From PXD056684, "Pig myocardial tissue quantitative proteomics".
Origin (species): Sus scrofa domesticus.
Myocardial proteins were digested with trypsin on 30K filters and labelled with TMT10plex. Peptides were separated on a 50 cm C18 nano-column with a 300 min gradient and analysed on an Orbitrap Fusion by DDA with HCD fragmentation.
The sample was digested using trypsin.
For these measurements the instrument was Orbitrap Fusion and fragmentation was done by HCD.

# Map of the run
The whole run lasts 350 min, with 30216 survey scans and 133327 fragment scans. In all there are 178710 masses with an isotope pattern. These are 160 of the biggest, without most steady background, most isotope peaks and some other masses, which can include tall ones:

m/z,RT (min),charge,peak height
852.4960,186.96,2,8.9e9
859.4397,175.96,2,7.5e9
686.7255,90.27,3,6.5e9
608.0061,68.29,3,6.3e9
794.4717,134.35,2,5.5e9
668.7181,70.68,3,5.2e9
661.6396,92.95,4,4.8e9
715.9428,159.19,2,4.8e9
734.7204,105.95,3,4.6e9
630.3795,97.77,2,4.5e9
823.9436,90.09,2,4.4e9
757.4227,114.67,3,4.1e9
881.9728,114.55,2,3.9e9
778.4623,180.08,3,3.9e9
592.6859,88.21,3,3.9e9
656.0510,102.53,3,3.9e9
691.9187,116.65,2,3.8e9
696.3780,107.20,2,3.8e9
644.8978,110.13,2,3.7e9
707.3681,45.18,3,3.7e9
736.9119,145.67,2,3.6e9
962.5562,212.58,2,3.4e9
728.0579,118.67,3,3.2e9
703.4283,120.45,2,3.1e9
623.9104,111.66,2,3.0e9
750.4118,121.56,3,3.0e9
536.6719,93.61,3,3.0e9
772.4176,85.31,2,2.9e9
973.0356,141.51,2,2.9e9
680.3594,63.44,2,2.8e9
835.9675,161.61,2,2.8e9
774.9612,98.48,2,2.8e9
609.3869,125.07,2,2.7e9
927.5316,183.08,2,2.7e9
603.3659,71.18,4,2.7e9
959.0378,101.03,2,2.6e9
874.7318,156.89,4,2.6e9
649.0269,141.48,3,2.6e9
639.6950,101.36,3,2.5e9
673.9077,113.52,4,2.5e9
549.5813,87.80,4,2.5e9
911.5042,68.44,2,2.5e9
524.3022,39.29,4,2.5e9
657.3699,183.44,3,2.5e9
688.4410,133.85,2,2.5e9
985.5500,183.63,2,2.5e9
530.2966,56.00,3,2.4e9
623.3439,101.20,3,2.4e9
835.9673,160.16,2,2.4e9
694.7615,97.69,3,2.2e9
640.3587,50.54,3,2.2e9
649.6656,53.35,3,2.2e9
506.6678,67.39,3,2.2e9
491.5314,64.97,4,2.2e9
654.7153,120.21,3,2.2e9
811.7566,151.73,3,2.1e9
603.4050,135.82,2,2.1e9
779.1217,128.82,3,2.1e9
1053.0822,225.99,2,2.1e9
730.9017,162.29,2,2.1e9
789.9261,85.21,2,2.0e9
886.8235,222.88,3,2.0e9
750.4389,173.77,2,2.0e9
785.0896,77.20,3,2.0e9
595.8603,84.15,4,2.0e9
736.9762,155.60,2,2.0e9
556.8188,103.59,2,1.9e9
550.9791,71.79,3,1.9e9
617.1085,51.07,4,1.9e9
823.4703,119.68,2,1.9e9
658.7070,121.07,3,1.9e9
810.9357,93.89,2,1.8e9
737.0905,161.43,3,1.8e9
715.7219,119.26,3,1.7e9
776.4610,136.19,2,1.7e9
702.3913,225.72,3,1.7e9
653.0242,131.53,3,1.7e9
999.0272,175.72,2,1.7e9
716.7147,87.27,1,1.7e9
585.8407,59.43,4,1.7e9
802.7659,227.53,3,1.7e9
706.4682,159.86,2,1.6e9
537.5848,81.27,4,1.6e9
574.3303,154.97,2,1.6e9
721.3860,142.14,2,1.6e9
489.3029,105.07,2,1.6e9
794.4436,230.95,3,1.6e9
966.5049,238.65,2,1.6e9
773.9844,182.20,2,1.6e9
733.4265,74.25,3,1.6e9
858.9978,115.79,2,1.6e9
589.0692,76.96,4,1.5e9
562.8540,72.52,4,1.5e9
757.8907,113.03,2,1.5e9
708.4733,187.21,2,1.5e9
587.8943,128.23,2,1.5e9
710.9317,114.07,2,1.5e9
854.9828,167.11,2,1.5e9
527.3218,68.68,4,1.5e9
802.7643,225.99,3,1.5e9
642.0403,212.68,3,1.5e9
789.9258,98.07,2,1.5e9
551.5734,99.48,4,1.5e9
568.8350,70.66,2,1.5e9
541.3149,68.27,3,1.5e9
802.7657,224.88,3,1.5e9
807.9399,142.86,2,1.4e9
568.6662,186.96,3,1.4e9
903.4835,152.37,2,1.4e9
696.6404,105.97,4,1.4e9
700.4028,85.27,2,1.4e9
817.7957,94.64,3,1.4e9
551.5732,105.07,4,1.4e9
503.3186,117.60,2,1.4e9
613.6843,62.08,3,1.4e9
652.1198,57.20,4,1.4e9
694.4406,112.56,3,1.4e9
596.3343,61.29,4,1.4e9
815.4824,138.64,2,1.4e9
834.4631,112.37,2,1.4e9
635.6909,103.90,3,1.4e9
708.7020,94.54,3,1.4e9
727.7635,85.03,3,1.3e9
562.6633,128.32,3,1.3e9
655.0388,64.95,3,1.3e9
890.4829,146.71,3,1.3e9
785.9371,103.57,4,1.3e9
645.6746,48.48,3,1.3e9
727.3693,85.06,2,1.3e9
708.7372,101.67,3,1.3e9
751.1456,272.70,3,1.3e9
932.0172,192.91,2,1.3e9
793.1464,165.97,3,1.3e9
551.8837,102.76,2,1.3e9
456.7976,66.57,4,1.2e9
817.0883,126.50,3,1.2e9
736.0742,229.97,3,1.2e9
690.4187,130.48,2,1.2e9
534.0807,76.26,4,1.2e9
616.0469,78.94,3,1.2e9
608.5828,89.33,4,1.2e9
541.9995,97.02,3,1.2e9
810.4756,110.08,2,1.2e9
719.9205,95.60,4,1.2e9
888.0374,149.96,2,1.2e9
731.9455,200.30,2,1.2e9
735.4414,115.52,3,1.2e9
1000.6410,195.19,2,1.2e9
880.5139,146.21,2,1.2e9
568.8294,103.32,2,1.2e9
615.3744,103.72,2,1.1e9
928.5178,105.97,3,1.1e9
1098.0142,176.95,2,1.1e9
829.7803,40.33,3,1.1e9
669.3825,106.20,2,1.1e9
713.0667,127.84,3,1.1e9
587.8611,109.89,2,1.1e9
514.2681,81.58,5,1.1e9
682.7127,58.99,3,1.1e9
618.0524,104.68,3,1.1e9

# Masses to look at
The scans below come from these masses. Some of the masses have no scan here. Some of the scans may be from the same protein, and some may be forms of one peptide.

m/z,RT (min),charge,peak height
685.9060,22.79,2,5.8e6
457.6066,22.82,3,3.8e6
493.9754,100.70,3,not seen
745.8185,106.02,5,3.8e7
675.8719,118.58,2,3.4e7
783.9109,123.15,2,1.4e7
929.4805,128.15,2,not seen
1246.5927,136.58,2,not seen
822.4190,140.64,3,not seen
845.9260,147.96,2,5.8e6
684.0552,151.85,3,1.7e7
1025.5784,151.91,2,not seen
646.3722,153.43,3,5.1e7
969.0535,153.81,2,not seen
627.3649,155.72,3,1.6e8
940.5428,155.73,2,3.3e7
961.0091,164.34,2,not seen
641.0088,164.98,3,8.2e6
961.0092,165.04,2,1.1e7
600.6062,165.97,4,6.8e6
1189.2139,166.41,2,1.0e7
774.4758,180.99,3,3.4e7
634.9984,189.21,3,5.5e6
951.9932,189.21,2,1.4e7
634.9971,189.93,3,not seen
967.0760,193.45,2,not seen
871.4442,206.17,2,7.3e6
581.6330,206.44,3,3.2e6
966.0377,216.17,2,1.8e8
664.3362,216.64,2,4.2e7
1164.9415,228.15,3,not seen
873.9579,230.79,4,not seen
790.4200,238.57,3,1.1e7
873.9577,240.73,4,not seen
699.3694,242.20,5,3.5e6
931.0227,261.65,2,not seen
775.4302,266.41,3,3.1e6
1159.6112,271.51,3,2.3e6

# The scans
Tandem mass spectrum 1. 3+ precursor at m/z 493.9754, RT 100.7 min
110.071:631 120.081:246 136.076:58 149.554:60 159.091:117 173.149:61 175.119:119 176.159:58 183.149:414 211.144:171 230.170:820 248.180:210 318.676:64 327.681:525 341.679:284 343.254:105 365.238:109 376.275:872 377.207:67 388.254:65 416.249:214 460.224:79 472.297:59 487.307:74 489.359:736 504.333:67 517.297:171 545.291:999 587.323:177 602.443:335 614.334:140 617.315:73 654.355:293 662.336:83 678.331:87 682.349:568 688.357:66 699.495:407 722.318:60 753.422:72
Assigned peaks:
ion	m/z
y1 +K[TMT6plex]	376.275
y2 +I	489.359
y3 +L	602.443
y4 +P	699.495
b1 +[TMT6plex]-W	416.249
b2 +E	545.291
b3 +H	682.349
b3 2+	341.679
a1	388.254
a2	517.297
a3	654.355
PL-CO internal	183.149
PL internal	211.144
imm(H)	110.071
imm(W)	159.091
whole tag	230.170
First choice: [TMT6plex]-WEHVPLIK[TMT6plex]
How sure: 0.99

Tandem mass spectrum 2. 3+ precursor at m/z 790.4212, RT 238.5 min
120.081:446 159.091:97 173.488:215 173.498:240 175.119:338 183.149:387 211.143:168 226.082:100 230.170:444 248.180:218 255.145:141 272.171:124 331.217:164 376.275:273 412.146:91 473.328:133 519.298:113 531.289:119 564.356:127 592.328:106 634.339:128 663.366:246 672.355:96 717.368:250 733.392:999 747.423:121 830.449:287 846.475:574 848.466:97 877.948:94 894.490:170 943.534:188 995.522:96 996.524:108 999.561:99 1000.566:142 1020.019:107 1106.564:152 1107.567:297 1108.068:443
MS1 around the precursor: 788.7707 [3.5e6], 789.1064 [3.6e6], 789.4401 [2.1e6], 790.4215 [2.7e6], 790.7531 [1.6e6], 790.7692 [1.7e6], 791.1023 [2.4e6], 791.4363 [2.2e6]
Assigned peaks: none
First choice: unassigned
Some peaks fit a peptide that may have been co-isolated: [TMT6plex]-TSTVDLPIENQLLWQIDR (3+, m/z 790.77): y1 175.119, b3 519.298, y4 531.289, y5 717.368, b5 733.392, y6 830.449, b6 846.475, b7 943.534

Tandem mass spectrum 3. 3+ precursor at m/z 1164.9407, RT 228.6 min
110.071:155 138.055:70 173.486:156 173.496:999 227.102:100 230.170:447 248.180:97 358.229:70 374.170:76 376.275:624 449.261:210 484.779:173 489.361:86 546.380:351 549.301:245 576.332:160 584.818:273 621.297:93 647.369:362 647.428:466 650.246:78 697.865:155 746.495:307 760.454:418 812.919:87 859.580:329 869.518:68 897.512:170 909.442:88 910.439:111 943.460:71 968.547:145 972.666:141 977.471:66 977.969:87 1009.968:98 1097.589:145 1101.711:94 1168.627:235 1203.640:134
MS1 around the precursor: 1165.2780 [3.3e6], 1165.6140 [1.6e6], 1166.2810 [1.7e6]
Assigned peaks:
ion	m/z
y1 +K[TMT6plex]	376.275
y2 +I	489.361
y3 +G	546.380
y4 +T	647.428
y5 +V	746.495
y6 +L	859.580
y7 +I	972.666
y8 +E	1101.711
b1 +[TMT6plex]-Q	358.229
b3 +FA	576.332
b4 +A	647.369
b5 +I	760.454
b6 +H	897.512
b6 2+	449.261
b7 +A	968.547
b7 2+	484.779
b8 +E	1097.589
b8 2+	549.301
b9 +A	1168.627
b9 2+	584.818
b11 2+ +PE	697.865
b14 2+ +FM[Oxidation]E	909.442
b16-NH3 2+	1009.968
a6	869.518
PE internal	227.102
PEF internal	374.170
PEFM[Oxidation]E internal	650.246
imm(H)	110.071
whole tag	230.170
First choice: [TMT6plex]-QFAAIHAEAPEFM[Oxidation]EMSVEQEILVTGIK[TMT6plex]
How sure: 0.80
Other contenders: [TMT6plex]-QFAAIHAEAPEFMEM[Oxidation]SVEQEILVTGIK[TMT6plex] (confidence 0.15)

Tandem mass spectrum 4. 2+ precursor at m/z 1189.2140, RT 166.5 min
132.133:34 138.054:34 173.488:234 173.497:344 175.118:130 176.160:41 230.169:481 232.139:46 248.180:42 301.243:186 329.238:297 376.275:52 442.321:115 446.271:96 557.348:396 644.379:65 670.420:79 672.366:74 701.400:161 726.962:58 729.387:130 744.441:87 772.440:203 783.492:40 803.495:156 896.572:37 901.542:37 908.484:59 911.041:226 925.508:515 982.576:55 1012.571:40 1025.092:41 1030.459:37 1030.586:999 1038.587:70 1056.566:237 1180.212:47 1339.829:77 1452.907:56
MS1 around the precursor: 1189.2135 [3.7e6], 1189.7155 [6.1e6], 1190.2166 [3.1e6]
Assigned peaks:
ion	m/z
y1 +R	175.118
y2 +G	232.139
y4 +TL	446.271
y6 +PE	672.366
y7 +G	729.387
y9 +PV	925.508
y10 +I	1038.587
y13 2+ +PIK[TMT6plex]	803.495
y16 2+ +SGA	911.041
y18 2+ +LD	1025.092
b1 +[TMT6plex]-V	329.238
b2 +L	442.321
b3 +D	557.348
b4 +S	644.379
b5 +G	701.400
b6 +A	772.440
b8 +PI	982.576
b9 +K[TMT6plex]	1339.829
b9 2+	670.420
b10 +I	1452.907
b10 2+	726.962
y9-NH3	908.484
a1	301.243
a6	744.441
prec-H2O 2+	1180.212
whole tag	230.169
First choice: [TMT6plex]-VLDSGAPIK[TMT6plex]IPVGPETLGR
How sure: 0.99

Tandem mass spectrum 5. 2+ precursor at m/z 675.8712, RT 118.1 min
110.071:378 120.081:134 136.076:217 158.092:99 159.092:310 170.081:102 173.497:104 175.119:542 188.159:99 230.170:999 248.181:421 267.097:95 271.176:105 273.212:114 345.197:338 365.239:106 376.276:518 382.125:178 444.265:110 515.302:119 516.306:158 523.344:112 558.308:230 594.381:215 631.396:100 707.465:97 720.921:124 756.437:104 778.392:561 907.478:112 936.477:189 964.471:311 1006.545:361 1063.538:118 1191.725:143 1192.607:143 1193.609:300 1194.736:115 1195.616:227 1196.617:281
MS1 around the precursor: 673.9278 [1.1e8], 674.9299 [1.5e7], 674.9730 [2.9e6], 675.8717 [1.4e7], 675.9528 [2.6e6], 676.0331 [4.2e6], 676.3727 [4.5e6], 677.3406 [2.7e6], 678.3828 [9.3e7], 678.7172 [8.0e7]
Assigned peaks:
ion	m/z
y1 +R	175.119
y7	907.478
y8 +V	1006.545
b1 +[TMT6plex]-D	345.197
b2 +V	444.265
b3 +N	558.308
b5 +YG	778.392
b6 +W	964.471
b7 +V	1063.538
y1-NH3	158.092
y2-NH3	271.176
a6	936.477
imm(Y)	136.076
imm(W)	159.092
whole tag	230.170
First choice: [TMT6plex]-DVNYGWVIR
How sure: 0.99

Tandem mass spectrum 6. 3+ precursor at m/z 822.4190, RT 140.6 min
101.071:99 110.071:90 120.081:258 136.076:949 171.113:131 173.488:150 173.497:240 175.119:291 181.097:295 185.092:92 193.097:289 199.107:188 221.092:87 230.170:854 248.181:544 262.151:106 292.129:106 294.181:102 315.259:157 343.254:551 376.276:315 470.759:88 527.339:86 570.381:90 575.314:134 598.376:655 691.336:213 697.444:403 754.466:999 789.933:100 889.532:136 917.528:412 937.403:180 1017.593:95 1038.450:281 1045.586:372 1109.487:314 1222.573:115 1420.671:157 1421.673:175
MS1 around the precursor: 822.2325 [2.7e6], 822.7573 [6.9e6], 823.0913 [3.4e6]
Assigned peaks: none
First choice: unassigned

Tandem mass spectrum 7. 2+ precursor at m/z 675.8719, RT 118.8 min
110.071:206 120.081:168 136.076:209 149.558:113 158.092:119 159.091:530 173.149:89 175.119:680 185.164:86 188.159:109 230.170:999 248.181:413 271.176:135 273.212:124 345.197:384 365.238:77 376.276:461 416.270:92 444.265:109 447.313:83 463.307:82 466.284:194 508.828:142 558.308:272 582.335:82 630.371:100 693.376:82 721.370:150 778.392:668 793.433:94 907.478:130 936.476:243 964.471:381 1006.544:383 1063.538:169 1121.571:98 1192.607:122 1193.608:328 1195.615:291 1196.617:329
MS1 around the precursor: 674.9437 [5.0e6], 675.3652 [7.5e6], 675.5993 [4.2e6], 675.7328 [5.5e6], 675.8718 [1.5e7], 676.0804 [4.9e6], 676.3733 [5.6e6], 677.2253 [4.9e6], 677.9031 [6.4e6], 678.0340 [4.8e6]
The same precursor as scan 5. The peaks in common include scan 5's b2, b3, b5, b6, b7, y1, y7 and y8.
Assigned peaks:
ion	m/z
y1 +R	175.119
y5	630.371
y6 +Y	793.433
y7 +N	907.478
y8 +V	1006.544
b1 +[TMT6plex]-D	345.197
b2 +V	444.265
b3 +N	558.308
b4 +Y	721.370
b5 +G	778.392
b6 +W	964.471
b7 +V	1063.538
y1-NH3	158.092
y2-NH3	271.176
a2	416.270
a4	693.376
a6	936.476
imm(Y)	136.076
imm(W)	159.091
whole tag	230.170
First choice: [TMT6plex]-DVNYGWVIR
How sure: 0.99

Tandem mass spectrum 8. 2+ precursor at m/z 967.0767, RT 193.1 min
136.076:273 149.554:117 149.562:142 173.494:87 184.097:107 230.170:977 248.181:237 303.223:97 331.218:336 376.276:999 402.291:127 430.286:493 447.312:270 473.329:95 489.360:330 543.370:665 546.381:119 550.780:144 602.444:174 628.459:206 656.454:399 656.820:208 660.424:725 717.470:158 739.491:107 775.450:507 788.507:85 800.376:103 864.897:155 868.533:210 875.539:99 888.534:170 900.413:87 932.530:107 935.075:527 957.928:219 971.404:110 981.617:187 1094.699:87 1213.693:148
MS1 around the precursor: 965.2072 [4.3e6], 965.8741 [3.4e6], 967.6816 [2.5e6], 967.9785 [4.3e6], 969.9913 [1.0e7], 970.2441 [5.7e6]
Assigned peaks:
ion	m/z
y1 +K[TMT6plex]	376.276
y2 +A	447.312
y3 +V	546.381
y4 +N	660.424
y5 +N[Deamidated]	775.450
y6 +I	888.534
b1 +[TMT6plex]-T	331.218
b2 +V	430.286
b3 +L	543.370
b4 +I	656.454
b6 +M[Oxidation]E	932.530
y9-CH4SO	1213.693
b5-CH4SO	739.491
b6-CH4SO	868.533
b7-CH4SO	981.617
b8-CH4SO	1094.699
a1	303.223
a2	402.291
a4	628.459
prec-CH4SO 2+	935.075
whole tag	230.170
First choice: [TMT6plex]-TVLIM[Oxidation]ELIN[Deamidated]NVAK[TMT6plex]
How sure: 0.98

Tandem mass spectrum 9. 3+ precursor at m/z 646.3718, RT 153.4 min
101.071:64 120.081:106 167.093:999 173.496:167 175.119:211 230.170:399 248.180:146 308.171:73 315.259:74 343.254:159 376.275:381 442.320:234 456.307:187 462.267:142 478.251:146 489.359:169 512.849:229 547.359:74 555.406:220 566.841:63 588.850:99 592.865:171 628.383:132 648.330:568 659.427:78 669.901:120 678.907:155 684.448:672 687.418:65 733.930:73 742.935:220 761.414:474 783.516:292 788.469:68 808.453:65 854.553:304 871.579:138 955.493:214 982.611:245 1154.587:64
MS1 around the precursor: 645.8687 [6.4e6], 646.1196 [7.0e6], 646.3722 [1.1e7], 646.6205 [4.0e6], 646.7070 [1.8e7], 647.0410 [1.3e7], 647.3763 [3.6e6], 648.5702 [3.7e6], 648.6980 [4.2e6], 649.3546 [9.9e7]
Assigned peaks:
ion	m/z
y1 +R	175.119
y4 +STV	462.267
y6 +GE	648.330
y7 +L	761.414
y8 +H[Carbamidomethyl]	955.493
y8 2+	478.251
y10 +AQ	1154.587
b1 +[TMT6plex]-L	343.254
b2 +V	442.320
b3 +L	555.406
b4 +E	684.448
b5 +V	783.516
b6 +A	854.553
b7 +Q	982.611
b8 2+ +H[Carbamidomethyl]	588.850
a1	315.259
H[Carbamidomethyl]L internal	308.171
imm(Q)	101.071
whole tag	230.170
First choice: [TMT6plex]-LVLEVAQH[Carbamidomethyl]LGESTVR
How sure: 0.90

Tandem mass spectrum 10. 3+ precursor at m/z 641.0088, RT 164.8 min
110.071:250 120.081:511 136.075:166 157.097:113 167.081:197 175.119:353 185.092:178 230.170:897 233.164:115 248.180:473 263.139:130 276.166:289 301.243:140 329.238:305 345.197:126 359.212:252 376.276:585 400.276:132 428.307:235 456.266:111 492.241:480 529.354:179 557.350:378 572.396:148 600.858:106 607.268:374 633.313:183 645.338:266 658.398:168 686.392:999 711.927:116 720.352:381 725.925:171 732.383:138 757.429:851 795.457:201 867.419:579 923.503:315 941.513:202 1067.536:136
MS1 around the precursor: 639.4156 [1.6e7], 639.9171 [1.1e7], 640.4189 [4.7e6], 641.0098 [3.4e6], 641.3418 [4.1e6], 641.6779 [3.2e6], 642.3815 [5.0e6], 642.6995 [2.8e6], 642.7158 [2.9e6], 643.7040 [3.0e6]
Assigned peaks:
ion	m/z
y1 +R	175.119
y2 +T	276.166
y4 +SE	492.241
y5 +D	607.268
y6 +L	720.352
y7 +F	867.419
y9 +SI	1067.536
b1 +[TMT6plex]-V	329.238
b2 +V	428.307
b3 +E	557.350
b4 +E	686.392
b5 +A	757.429
b7 +PS	941.513
b7-H2O	923.503
a1	301.243
a3	529.354
a4	658.398
PS-CO internal	157.097
PS-H2O internal	167.081
PS internal	185.092
imm(F)	120.081
whole tag	230.170
First choice: [TMT6plex]-VVEEAPSIFLDSETR
How sure: 0.99

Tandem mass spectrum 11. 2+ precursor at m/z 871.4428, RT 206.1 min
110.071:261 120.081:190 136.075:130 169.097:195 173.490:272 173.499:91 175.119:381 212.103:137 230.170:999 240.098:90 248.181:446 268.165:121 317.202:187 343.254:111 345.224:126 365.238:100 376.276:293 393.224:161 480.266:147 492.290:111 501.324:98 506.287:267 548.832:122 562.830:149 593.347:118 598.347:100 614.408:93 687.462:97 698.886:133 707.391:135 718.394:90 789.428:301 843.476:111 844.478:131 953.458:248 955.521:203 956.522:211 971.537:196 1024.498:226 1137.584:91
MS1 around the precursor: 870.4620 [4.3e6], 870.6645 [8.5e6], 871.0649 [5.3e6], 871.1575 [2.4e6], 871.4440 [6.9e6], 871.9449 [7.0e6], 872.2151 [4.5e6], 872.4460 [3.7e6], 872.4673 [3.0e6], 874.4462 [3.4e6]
Assigned peaks:
ion	m/z
y1 +R	175.119
y3 +AV	345.224
y6 +IME	718.394
y7 +A	789.428
b1 +[TMT6plex]-S	317.202
b2 +Y	480.266
b3 +L	593.347
b4 +N	707.391
b6 +MD	953.458
b7 +A	1024.498
b8 +I	1137.584
imm(Y)	136.075
whole tag	230.170
First choice: [TMT6plex]-SYLNMDAIMEAVR
How sure: 0.99

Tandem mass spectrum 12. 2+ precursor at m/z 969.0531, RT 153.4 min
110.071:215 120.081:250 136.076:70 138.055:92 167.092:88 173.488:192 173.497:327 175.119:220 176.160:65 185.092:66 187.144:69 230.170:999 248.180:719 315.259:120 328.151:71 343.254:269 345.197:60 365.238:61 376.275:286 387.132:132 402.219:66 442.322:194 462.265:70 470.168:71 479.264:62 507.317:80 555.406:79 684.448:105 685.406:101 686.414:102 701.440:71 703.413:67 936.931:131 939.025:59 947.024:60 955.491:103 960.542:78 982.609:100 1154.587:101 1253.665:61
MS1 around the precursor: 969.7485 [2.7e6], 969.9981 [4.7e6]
Same neutral mass as scan 9, at another charge and at about the same time. The peaks in common include that scan's b2, b3, b4, b7, y1, y4, y8 and y10.
Assigned peaks:
ion	m/z
y1 +R	175.119
y4 +STV	462.265
y8	955.491
y10 +AQ	1154.587
y11 +V	1253.665
b1 +[TMT6plex]-L	343.254
b2 +V	442.322
b3 +L	555.406
b4 +E	684.448
b7 +VAQ	982.609
a1	315.259
prec-NH3 2+	960.542
imm(H)	110.071
whole tag	230.170
First choice: [TMT6plex]-LVLEVAQH[Carbamidomethyl]LGESTVR
How sure: 0.70

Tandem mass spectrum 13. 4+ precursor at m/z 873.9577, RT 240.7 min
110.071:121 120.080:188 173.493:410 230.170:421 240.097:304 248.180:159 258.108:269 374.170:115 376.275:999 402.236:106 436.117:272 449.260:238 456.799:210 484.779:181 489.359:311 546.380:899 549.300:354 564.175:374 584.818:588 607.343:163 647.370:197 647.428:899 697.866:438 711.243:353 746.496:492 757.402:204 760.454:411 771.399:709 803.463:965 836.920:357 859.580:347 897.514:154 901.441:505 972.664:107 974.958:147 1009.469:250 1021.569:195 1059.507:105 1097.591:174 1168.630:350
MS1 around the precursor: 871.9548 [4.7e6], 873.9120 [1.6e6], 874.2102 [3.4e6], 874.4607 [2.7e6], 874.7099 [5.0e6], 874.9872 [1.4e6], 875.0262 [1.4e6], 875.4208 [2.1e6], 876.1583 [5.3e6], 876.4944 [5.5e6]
Assigned peaks:
ion	m/z
y1 +K[TMT6plex]	376.275
y2 +I	489.359
y3 +G	546.380
y4 +T	647.428
y5 +V	746.496
y6 +L	859.580
y7 +I	972.664
b4	647.370
b5 +I	760.454
b6 +H	897.514
b6 2+	449.260
b7 2+ +A	484.779
b8 +E	1097.591
b8 2+	549.300
b9 +A	1168.630
b9 2+	584.818
b11 2+ +PE	697.866
b12 2+ +F	771.399
b13 2+ +M	836.920
b14 2+ +E	901.441
b15 2+ +M[Oxidation]	974.958
b16-H2O 2+	1009.469
EQ-H2O internal	240.097
EQ internal	258.108
PEF internal	374.170
imm(H)	110.071
imm(F)	120.080
whole tag	230.170
First choice: [TMT6plex]-QFAAIHAEAPEFMEM[Oxidation]SVEQEILVTGIK[TMT6plex]
How sure: 0.98

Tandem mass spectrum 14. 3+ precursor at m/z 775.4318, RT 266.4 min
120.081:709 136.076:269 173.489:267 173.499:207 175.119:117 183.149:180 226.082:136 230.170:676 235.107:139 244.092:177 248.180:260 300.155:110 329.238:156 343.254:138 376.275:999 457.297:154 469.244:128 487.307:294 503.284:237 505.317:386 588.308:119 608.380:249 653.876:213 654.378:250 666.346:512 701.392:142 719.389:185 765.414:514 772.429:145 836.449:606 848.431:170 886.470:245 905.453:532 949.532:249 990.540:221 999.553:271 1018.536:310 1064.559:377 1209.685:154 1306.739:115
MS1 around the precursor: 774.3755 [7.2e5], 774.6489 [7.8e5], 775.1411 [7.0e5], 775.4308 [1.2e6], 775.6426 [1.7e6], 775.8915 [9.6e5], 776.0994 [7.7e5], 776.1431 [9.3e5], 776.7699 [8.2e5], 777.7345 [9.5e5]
Assigned peaks:
ion	m/z
y1 +R	175.119
y5	588.308
y6 +L	701.392
y7 +A	772.429
y8 +N	886.470
y9 +L	999.553
y11 +PI	1209.685
y12 +P	1306.739
y12 2+	653.876
b1 +[TMT6plex]-V	329.238
b2 +Q	457.297
b4 +FD	719.389
b5 +E	848.431
b6 +G	905.453
b7 +L	1018.536
a7	990.540
EGL internal	300.155
imm(F)	120.081
whole tag	230.170
y12 2+ isotope	654.378
First choice: [TMT6plex]-VQFDEGLPPILNALEVQGR
How sure: 0.99

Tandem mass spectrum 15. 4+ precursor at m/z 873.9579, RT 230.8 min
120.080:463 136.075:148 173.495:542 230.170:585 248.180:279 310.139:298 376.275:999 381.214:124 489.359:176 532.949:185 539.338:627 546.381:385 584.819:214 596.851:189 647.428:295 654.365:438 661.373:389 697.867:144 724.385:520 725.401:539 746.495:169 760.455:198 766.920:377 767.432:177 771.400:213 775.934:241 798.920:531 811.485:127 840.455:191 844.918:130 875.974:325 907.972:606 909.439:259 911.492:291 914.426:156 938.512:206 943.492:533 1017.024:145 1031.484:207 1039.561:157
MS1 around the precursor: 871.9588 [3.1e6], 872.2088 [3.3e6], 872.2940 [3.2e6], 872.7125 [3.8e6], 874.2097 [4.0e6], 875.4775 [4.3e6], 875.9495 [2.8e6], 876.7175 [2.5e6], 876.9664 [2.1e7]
Same precursor as scan 13, but 10 min earlier. A modification may sit on another residue here, which would move the fragments between the two sites. The peaks in common include that scan's b9 2+, b11 2+, b12 2+, y1, y2, y3, y4 and y5.
Assigned peaks:
ion	m/z
y1 +K[TMT6plex]	376.275
y2 +I	489.359
y3 +G	546.381
y4 +T	647.428
y5 +V	746.495
b5	760.455
b9 2+	584.819
b11 2+ +PE	697.867
b12 2+ +F	771.400
b13 2+ +M[Oxidation]	844.918
b14 2+ +E	909.439
imm(F)	120.080
whole tag	230.170
First choice: [TMT6plex]-QFAAIHAEAPEFM[Oxidation]EMSVEQEILVTGIK[TMT6plex]
How sure: 0.90

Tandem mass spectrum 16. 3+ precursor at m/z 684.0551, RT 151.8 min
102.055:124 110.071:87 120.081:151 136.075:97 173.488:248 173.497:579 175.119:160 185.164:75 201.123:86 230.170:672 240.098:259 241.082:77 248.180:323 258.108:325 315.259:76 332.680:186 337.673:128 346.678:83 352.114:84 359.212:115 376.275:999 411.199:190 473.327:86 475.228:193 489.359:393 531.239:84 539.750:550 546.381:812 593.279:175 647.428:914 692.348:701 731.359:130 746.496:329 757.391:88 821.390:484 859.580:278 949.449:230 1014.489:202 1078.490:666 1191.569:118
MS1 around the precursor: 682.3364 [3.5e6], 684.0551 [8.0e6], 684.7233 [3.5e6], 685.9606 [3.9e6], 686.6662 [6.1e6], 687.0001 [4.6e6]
Against scan 13, this peptide measures about 1442.66 Da lighter. The peaks in common include that scan's y1, y2, y3, y4, y5 and y6.
Assigned peaks:
ion	m/z
y1 +K[TMT6plex]	376.275
y2 +I	489.359
y3 +G	546.381
y4 +T	647.428
y5 +V	746.496
y6 +L	859.580
b1 +[TMT6plex]-E	359.212
b3 +M[Oxidation]S	593.279
b4 +V	692.348
b5 +E	821.390
b6 +Q	949.449
b7 +E	1078.490
b8 +I	1191.569
b5-CH4SO	757.391
b7-CH4SO	1014.489
VT internal	201.123
EQ-H2O internal	240.098
EQ internal	258.108
imm(E)	102.055
whole tag	230.170
First choice: [TMT6plex]-EM[Oxidation]SVEQEILVTGIK[TMT6plex]
How sure: 0.99

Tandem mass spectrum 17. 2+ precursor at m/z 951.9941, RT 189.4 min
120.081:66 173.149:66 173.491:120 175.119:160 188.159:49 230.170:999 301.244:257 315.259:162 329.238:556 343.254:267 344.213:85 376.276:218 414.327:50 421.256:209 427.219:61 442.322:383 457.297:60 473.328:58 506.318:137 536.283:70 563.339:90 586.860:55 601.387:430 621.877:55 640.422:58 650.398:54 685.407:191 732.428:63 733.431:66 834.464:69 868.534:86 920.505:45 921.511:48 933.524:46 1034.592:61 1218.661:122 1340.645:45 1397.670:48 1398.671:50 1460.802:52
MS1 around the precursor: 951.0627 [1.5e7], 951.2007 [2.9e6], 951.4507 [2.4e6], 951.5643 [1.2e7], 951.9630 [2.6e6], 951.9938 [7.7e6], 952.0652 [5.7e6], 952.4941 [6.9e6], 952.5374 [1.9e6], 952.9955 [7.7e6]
Assigned peaks:
ion	m/z
y1 +R	175.119
y3 +FV	421.256
y4 +D	536.283
y12	1340.645
y13 +G	1397.670
b1 +[TMT6plex]-L	343.254
b2 +Y	506.318
b3 +G	563.339
b6 +PSS	834.464
b7 +V	933.524
a1	315.259
imm(F)	120.081
whole tag	230.170
y13 isotope	1398.671
First choice: [TMT6plex]-LYGPSSVSFAEDFVR
How sure: 0.99
Another precursor seems to contribute: [TMT6plex]-VLPTIDLSTMPQK[TMT6plex] (2+, m/z 951.06): y1 376.276, b2 442.322, y3 601.387, b4 640.422, y4 732.428, b6 868.534, y6 920.505

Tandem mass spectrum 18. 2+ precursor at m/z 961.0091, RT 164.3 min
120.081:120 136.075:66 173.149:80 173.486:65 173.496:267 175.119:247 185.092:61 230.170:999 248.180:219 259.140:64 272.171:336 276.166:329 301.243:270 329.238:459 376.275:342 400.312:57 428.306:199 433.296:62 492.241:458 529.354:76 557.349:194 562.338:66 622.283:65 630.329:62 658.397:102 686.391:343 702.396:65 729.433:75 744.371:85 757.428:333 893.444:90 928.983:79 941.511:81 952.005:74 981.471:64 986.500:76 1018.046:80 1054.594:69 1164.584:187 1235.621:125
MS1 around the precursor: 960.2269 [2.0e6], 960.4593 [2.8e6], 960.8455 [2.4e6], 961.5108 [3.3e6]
Same neutral mass as scan 10, at another charge and at about the same time. Recurring here: scan 10's b2, b3, b4, b5, b7, y1, y2 and y4.
Assigned peaks:
ion	m/z
y1 +R	175.119
y2 +T	276.166
y4 +SE	492.241
y10	1164.584
y11 +A	1235.621
b1 +[TMT6plex]-V	329.238
b2 +V	428.306
b3 +E	557.349
b4 +E	686.391
b5 +A	757.428
b7 +PS	941.511
b8 +I	1054.594
y2-NH3	259.140
a1	301.243
a2	400.312
a3	529.354
a4	658.397
a5	729.433
prec-H2O 2+	952.005
PS internal	185.092
imm(F)	120.081
whole tag	230.170
First choice: [TMT6plex]-VVEEAPSIFLDSETR
How sure: 0.99

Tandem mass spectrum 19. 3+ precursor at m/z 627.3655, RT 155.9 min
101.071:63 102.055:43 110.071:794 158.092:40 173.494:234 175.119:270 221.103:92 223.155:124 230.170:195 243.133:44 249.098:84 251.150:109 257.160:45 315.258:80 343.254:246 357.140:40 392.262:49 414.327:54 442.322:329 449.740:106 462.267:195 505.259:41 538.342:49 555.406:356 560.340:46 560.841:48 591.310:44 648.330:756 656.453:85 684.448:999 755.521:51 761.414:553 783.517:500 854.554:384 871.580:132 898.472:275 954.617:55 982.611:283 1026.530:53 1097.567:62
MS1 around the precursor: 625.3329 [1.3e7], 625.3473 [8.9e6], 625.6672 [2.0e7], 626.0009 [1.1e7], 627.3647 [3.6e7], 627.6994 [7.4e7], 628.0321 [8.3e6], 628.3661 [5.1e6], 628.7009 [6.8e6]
Against scan 9, this peptide measures about 57.02 Da lighter. The peaks in common include that scan's b4, b5, b6, b7, y1, y4, y6 and y7. Shifted by that mass, divided by the ion's charge: that scan's b8 2+ to 560.340, y8 to 898.472, y8 2+ to 449.740, y10 to 1097.567.
Assigned peaks:
ion	m/z
y1 +R	175.119
y4 +STV	462.267
y5 +E	591.310
y6 +G	648.330
y7 +L	761.414
y8 +H	898.472
y8 2+	449.740
y9 +Q	1026.530
y10 +A	1097.567
b1 +[TMT6plex]-L	343.254
b2 +V	442.322
b3 +L	555.406
b4 +E	684.448
b5 +V	783.517
b6 +A	854.554
b7 +Q	982.611
b8 2+ +H	560.340
y1-NH3	158.092
y2-NH3	257.160
y9-NH3 2+	505.259
a1	315.258
a2	414.327
a4	656.453
a5	755.521
a7	954.617
HL-CO internal	223.155
LE internal	243.133
HL internal	251.150
imm(Q)	101.071
imm(E)	102.055
imm(H)	110.071
whole tag	230.170
b8 2+ isotope	560.841
First choice: [TMT6plex]-LVLEVAQHLGESTVR
How sure: 0.99

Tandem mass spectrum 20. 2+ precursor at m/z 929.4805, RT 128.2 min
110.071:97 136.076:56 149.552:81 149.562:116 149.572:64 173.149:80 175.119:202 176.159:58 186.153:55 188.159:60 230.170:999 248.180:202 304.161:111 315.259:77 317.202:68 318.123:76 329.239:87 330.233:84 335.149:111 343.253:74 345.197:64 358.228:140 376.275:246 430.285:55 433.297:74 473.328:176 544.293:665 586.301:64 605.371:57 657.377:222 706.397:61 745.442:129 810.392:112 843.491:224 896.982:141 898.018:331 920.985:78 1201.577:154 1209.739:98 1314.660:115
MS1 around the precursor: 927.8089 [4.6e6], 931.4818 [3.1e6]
Assigned peaks:
ion	m/z
y1 +R	175.119
y2 +C[Carbamidomethyl]	335.149
y10	1201.577
y11 +I	1314.660
b1 +[TMT6plex]-Q	358.228
b3 +AD	544.293
b4 +I	657.377
y2-NH3	318.123
a1	330.233
whole tag	230.170
First choice: [TMT6plex]-QADIPINGWAVEC[Carbamidomethyl]R
How sure: 0.90

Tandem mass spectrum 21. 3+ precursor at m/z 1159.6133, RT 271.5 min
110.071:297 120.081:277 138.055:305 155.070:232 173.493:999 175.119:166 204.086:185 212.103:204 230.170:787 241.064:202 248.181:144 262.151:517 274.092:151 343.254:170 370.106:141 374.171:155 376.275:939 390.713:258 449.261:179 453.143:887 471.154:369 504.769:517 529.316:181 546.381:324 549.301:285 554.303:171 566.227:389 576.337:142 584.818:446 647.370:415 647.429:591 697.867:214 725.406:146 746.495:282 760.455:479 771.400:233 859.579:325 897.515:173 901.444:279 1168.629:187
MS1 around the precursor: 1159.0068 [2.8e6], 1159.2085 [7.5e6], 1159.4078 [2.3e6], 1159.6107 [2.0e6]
Relative to scan 13, the neutral mass is about 15.98 Da lighter. Recurring here: scan 13's b11 2+, b12 2+, b14 2+, y1, y3, y4, y5 and y6.
Assigned peaks:
ion	m/z
y1 +K[TMT6plex]	376.275
y3 +GI	546.381
y4 +T	647.429
y5 +V	746.495
y6 +L	859.579
b3 +[TMT6plex]-QFA	576.337
b4 +A	647.370
b5 +I	760.455
b6 +H	897.515
b6 2+	449.261
b8 2+ +AE	549.301
b9 +A	1168.629
b9 2+	584.818
b11 2+ +PE	697.867
b12 2+ +F	771.400
b14 2+ +ME	901.444
PEF internal	374.171
imm(H)	110.071
imm(F)	120.081
whole tag	230.170
First choice: [TMT6plex]-QFAAIHAEAPEFMEMSVEQEILVTGIK[TMT6plex]
How sure: 0.99

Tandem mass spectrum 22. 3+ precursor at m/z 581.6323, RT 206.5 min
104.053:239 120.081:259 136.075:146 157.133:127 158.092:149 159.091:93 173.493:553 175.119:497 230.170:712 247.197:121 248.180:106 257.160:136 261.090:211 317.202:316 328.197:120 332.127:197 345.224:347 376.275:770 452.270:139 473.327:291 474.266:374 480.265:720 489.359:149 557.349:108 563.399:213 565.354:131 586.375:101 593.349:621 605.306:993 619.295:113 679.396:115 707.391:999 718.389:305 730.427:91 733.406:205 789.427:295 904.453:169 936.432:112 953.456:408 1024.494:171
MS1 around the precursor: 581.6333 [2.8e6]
Assigned peaks:
ion	m/z
y1 +R	175.119
y3 +AV	345.224
y4 +E	474.266
y5 +M	605.306
y6 +I	718.389
y7 +A	789.427
y8 +D	904.453
b1 +[TMT6plex]-S	317.202
b2 +Y	480.265
b3 +L	593.349
b4 +N	707.391
b6 +MD	953.456
b7 +A	1024.494
y1-NH3	158.092
y2-NH3	257.160
y3-NH3	328.197
b6-NH3	936.432
a2	452.270
a3	565.354
a4	679.396
ME internal	261.090
MEA internal	332.127
imm(M)	104.053
imm(Y)	136.075
whole tag	230.170
First choice: [TMT6plex]-SYLNMDAIMEAVR at M+1
How sure: 0.99

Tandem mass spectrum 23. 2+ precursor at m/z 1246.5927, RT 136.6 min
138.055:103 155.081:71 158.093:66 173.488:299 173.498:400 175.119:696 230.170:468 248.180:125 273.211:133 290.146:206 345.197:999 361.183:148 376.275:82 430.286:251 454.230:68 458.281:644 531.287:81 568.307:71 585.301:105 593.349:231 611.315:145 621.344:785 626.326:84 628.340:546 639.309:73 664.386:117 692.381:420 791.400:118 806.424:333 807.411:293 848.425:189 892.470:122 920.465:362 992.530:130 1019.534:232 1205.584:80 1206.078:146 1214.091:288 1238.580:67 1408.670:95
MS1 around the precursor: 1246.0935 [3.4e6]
Assigned peaks: none
First choice: not identified

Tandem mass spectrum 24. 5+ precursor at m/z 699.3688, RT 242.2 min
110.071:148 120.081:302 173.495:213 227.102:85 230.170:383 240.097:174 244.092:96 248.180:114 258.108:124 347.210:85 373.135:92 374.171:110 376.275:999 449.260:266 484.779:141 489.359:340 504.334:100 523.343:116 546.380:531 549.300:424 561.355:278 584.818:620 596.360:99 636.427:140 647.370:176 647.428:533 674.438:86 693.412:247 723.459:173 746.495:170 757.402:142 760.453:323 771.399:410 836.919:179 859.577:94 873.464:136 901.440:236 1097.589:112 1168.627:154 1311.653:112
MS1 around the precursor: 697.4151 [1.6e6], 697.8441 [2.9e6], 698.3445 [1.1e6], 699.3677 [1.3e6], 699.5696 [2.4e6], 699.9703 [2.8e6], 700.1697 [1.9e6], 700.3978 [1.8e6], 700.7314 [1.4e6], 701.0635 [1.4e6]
The same neutral mass as scan 15, in a different charge state, but 11 min later. A modification may sit on another residue here, which would move the fragments between the two sites. Recurring here: scan 15's b5, b9 2+, b12 2+, y1, y2, y3, y4 and y5.
Assigned peaks:
ion	m/z
y1 +K[TMT6plex]	376.275
y2 +I	489.359
y3 +G	546.380
y4 +T	647.428
y5 +V	746.495
y6 +L	859.577
b4	647.370
b5 +I	760.453
b6 2+ +H	449.260
b7 2+ +A	484.779
b8 +E	1097.589
b8 2+	549.300
b9 +A	1168.627
b9 2+	584.818
b12 2+ +PEF	771.399
b13 2+ +M	836.919
b14 2+ +E	901.440
PE internal	227.102
EQ-H2O internal	240.097
EQ internal	258.108
PEF internal	374.171
imm(H)	110.071
imm(F)	120.081
whole tag	230.170
First choice: [TMT6plex]-QFAAIHAEAPEFMEM[Oxidation]SVEQEILVTGIK[TMT6plex]
How sure: 0.98

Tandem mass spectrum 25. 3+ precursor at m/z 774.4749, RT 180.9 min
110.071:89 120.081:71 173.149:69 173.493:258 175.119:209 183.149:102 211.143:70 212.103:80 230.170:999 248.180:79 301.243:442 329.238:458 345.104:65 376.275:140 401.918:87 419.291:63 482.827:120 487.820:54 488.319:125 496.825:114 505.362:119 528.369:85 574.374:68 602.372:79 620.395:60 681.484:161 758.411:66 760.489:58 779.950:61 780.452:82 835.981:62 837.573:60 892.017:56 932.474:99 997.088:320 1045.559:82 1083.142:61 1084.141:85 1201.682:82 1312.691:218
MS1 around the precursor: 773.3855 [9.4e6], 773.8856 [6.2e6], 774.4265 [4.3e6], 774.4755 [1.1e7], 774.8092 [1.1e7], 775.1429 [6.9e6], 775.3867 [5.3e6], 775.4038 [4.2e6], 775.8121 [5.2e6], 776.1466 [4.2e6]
Assigned peaks:
ion	m/z
y1 +R	175.119
y4 +LSI	488.319
y11	1312.691
y13 2+ +IK[TMT6plex]	892.017
y15 2+ +PI	997.088
b1 +[TMT6plex]-V	329.238
b5 2+	505.362
a1	301.243
PIIK[TMT6plex] internal	681.484
whole tag	230.170
First choice: [TMT6plex]-VPIIK[TMT6plex]PQVANWELSIR
How sure: 0.90

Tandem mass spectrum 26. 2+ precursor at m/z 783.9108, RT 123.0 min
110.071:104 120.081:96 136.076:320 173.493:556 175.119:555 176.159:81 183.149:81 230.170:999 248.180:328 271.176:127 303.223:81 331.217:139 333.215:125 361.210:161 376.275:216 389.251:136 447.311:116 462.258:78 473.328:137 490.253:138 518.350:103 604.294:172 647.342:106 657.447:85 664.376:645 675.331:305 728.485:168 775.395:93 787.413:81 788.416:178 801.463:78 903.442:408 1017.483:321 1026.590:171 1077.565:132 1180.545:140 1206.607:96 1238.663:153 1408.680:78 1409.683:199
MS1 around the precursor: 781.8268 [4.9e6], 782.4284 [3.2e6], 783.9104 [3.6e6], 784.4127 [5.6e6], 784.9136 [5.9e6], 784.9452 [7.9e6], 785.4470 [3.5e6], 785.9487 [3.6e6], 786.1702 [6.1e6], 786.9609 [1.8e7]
Assigned peaks:
ion	m/z
y1 +R	175.119
y5	664.376
y9	1077.565
y10 +E	1206.607
b1 +[TMT6plex]-M	361.210
b2 +E	490.253
b3 +N	604.294
b4 +A	675.331
b5 +L	788.416
b6 +D	903.442
b7 +N	1017.483
b8 +Y	1180.545
y2-NH3	271.176
a1	333.215
a2	462.258
prec-NH3 2+	775.395
imm(Y)	136.076
whole tag	230.170
First choice: [TMT6plex]-MENALDNYVIR
How sure: 0.99

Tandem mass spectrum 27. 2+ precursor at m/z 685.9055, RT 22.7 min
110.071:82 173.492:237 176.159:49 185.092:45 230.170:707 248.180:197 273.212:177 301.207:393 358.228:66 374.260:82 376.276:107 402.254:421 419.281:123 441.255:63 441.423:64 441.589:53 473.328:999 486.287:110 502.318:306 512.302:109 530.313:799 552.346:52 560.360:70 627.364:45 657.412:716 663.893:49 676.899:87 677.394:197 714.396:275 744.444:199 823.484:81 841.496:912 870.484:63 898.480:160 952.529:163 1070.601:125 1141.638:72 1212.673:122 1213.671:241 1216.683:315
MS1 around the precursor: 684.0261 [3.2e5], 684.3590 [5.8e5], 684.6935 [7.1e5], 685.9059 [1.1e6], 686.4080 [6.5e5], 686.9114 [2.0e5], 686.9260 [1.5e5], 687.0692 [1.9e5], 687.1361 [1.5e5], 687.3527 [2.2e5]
Assigned peaks:
ion	m/z
y1 +K[TMT6plex]	376.276
y2 +P	473.328
y3 +S	560.360
y4 +P	657.412
y5 +S	744.444
y6 +P	841.496
y8 +TQ	1070.601
b1 +[TMT6plex]-A	301.207
b2 +T	402.254
b3 +Q	530.313
b4 +P	627.364
b5 +S	714.396
b7 +PS	898.480
y6-H2O	823.484
y7-NH3	952.529
b3-H2O	512.302
a1	273.212
a2	374.260
a3	502.318
a7	870.484
prec-H2O 2+	676.899
prec-NH3 2+	677.394
PS internal	185.092
whole tag	230.170
First choice: [TMT6plex]-ATQPSPSPK[TMT6plex]
How sure: 0.99

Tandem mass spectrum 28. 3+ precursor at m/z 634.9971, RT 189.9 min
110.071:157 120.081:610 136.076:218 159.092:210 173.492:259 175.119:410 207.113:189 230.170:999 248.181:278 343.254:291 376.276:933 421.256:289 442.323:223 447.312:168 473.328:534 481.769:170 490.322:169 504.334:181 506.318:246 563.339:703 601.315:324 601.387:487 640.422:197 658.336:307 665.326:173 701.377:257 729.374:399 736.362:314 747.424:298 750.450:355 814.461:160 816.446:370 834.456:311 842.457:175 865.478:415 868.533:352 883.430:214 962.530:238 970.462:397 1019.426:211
Same neutral mass as scan 17, at another charge. Shared peaks include that scan's b1, b2, b3, b6, y1 and y3.
Assigned peaks:
ion	m/z
y1 +R	175.119
y3 +FV	421.256
y5 +ED	665.326
y6 +A	736.362
y7 +F	883.430
y8 +S	970.462
b1 +[TMT6plex]-L	343.254
b2 +Y	506.318
b3 +G	563.339
b5 +PS	747.424
b6 +S	834.456
b6-H2O	816.446
imm(F)	120.081
imm(Y)	136.076
whole tag	230.170
First choice: [TMT6plex]-LYGPSSVSFAEDFVR
How sure: 0.99

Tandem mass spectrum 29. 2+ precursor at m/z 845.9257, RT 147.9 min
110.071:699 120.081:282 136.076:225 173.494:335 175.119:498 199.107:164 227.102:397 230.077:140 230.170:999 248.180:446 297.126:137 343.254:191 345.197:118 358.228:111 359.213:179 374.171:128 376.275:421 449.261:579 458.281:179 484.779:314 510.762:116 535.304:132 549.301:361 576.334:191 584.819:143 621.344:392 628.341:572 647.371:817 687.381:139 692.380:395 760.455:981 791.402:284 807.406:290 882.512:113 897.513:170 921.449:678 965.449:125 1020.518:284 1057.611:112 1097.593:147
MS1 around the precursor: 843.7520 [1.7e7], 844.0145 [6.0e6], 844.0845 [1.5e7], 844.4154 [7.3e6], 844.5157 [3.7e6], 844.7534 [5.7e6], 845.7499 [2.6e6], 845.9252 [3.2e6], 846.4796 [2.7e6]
Relative to scan 21, this peptide measures about 1785.98 Da lighter. Shared peaks include that scan's b3, b4, b5, b6, b6 2+, b8 2+ and b9 2+.
Assigned peaks:
ion	m/z
y2 +FM	297.126
b1 +[TMT6plex]-Q	358.228
b3 +FA	576.334
b4 +A	647.371
b5 +I	760.455
b6 +H	897.513
b6 2+	449.261
b7 2+ +A	484.779
b8 +E	1097.593
b8 2+	549.301
b9 2+ +A	584.819
PEF internal	374.171
imm(H)	110.071
imm(F)	120.081
whole tag	230.170
First choice: [TMT6plex]-QFAAIHAEAPEFM
How sure: 0.99

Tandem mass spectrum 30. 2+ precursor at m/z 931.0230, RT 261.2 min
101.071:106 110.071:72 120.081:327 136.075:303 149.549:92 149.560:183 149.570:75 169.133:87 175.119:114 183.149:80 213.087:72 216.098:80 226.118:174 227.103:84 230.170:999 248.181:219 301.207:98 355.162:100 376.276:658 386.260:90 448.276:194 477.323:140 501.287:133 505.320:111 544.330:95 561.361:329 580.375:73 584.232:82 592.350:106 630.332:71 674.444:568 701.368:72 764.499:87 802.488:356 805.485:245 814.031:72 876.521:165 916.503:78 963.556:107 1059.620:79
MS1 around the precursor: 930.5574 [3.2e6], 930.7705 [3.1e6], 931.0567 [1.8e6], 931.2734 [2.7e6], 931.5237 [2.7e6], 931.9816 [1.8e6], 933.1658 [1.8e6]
Assigned peaks: none
First choice: not identified
Some peaks fit a peptide that may have been co-isolated: [TMT6plex]-AFLLMASQYQQPQENDVAALLK[TMT6plex]PISEK[TMT6plex] (4+, m/z 930.77): y1 376.276, b2 448.276, y2 505.320, b3 561.361, y3 592.350, b4 674.444, y5 802.488, b5 805.485, b6 876.521, b7 963.556

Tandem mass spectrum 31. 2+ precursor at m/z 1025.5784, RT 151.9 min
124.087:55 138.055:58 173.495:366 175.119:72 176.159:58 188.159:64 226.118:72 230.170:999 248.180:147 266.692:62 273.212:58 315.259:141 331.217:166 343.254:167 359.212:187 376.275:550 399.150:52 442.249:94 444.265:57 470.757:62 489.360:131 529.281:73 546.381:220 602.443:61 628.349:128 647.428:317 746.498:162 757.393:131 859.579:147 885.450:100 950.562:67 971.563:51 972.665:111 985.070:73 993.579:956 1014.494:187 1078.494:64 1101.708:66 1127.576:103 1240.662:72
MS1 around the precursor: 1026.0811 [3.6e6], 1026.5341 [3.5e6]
The same neutral mass as scan 16, at another charge and at about the same time. The peaks in common include scan 16's b1, b7, y1, y2, y3, y4, y5 and y6.
Assigned peaks:
ion	m/z
y1 +K[TMT6plex]	376.275
y2 +I	489.360
y3 +G	546.381
y4 +T	647.428
y5 +V	746.498
y6 +L	859.579
y7 +I	972.665
y8 +E	1101.708
b1 +[TMT6plex]-E	359.212
b7	1078.494
b2-CH4SO	442.249
b3-CH4SO	529.281
b4-CH4SO	628.349
b5-CH4SO	757.393
b6-CH4SO	885.450
b7-CH4SO	1014.494
b8-CH4SO	1127.576
b9-CH4SO	1240.662
a1	331.217
prec-CH4SO 2+	993.579
whole tag	230.170
First choice: [TMT6plex]-EM[Oxidation]SVEQEILVTGIK[TMT6plex]
How sure: 0.99

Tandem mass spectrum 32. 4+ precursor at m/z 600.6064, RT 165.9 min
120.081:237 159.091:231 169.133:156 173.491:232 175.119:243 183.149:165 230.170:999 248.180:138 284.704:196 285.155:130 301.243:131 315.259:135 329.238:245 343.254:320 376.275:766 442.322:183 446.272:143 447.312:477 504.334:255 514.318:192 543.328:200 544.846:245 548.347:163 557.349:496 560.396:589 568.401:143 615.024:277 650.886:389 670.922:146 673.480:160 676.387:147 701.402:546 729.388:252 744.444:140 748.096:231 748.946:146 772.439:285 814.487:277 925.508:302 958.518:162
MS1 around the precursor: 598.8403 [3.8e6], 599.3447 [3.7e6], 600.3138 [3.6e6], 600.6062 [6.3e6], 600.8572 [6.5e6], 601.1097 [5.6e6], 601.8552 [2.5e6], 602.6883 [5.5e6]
Assigned peaks: none
First choice: unassigned

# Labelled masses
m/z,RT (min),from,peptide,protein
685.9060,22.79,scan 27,[TMT6plex]-ATQPSPSPK[TMT6plex],ATP5F1B
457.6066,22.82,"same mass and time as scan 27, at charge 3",[TMT6plex]-ATQPSPSPK[TMT6plex],ATP5F1B
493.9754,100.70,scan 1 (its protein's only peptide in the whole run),[TMT6plex]-WEHVPLIK[TMT6plex],Thymidylate kinase (A0A480ND83) (rests on one peptide)
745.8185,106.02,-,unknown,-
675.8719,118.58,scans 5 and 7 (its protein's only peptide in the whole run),[TMT6plex]-DVNYGWVIR,MT-CYB (rests on one peptide)
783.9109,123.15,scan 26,[TMT6plex]-MENALDNYVIR,PCCA
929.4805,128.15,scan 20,[TMT6plex]-QADIPINGWAVEC[Carbamidomethyl]R,PCCA
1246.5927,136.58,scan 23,unknown,-
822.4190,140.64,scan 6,unknown,-
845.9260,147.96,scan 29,[TMT6plex]-QFAAIHAEAPEFM,ATP5F1B
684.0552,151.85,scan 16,[TMT6plex]-EM[Oxidation]SVEQEILVTGIK[TMT6plex],ATP5F1B
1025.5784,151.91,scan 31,[TMT6plex]-EM[Oxidation]SVEQEILVTGIK[TMT6plex],ATP5F1B
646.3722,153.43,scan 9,[TMT6plex]-LVLEVAQH[Carbamidomethyl]LGESTVR,ATP5F1B
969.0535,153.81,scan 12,[TMT6plex]-LVLEVAQH[Carbamidomethyl]LGESTVR (uncertain),"ATP5F1B, if the peptide is right"
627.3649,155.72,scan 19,[TMT6plex]-LVLEVAQHLGESTVR,ATP5F1B
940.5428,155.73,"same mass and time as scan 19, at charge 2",[TMT6plex]-LVLEVAQHLGESTVR,ATP5F1B
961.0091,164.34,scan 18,[TMT6plex]-VVEEAPSIFLDSETR,PCCA
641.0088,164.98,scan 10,[TMT6plex]-VVEEAPSIFLDSETR,PCCA
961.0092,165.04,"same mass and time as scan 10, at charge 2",[TMT6plex]-VVEEAPSIFLDSETR,PCCA
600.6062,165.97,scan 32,unknown,-
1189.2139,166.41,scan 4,[TMT6plex]-VLDSGAPIK[TMT6plex]IPVGPETLGR,ATP5F1B
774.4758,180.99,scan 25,[TMT6plex]-VPIIK[TMT6plex]PQVANWELSIR,PCCA
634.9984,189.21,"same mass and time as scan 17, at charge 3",[TMT6plex]-LYGPSSVSFAEDFVR,Serpin H1 (A0A480U2E1)
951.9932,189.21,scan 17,[TMT6plex]-LYGPSSVSFAEDFVR,Serpin H1 (A0A480U2E1)
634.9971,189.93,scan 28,[TMT6plex]-LYGPSSVSFAEDFVR,Serpin H1 (A0A480U2E1)
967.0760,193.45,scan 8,[TMT6plex]-TVLIM[Oxidation]ELIN[Deamidated]NVAK[TMT6plex],ATP5F1B
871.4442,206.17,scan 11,[TMT6plex]-SYLNMDAIMEAVR,PCCA
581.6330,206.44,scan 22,[TMT6plex]-SYLNMDAIMEAVR at M+1,PCCA
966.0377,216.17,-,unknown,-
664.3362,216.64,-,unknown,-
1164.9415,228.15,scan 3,[TMT6plex]-QFAAIHAEAPEFM[Oxidation]EMSVEQEILVTGIK[TMT6plex] (site uncertain),ATP5F1B
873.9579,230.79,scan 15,[TMT6plex]-QFAAIHAEAPEFM[Oxidation]EMSVEQEILVTGIK[TMT6plex],ATP5F1B
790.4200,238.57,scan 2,unknown,-
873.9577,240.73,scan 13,[TMT6plex]-QFAAIHAEAPEFMEM[Oxidation]SVEQEILVTGIK[TMT6plex],ATP5F1B
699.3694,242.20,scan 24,[TMT6plex]-QFAAIHAEAPEFMEM[Oxidation]SVEQEILVTGIK[TMT6plex],ATP5F1B
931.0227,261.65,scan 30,unknown,-
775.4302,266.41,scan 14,[TMT6plex]-VQFDEGLPPILNALEVQGR,ATP5F1B
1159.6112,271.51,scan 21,[TMT6plex]-QFAAIHAEAPEFMEMSVEQEILVTGIK[TMT6plex],ATP5F1B

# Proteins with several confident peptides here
- Scans 3, 4, 8, 9, 13, 14, 15, 16, 19, 21, 24, 27, 29 and 31: 8 peptides of ATP synthase subunit beta (ATP5F1B, K7GLT8). These scans cover residues 89-97, 115-133, 137-151, 167-185, 204-230 and 255-267 of its 570 residues. Scan 12 may belong here too.
- Scans 10, 11, 18, 20, 22, 25 and 26: 5 peptides of Propionyl-CoA carboxylase alpha chain, mitochondrial (PCCA, P0DTA4). These scans cover residues 120-132, 299-313, 386-399, 466-476 and 551-566 of its 730 residues.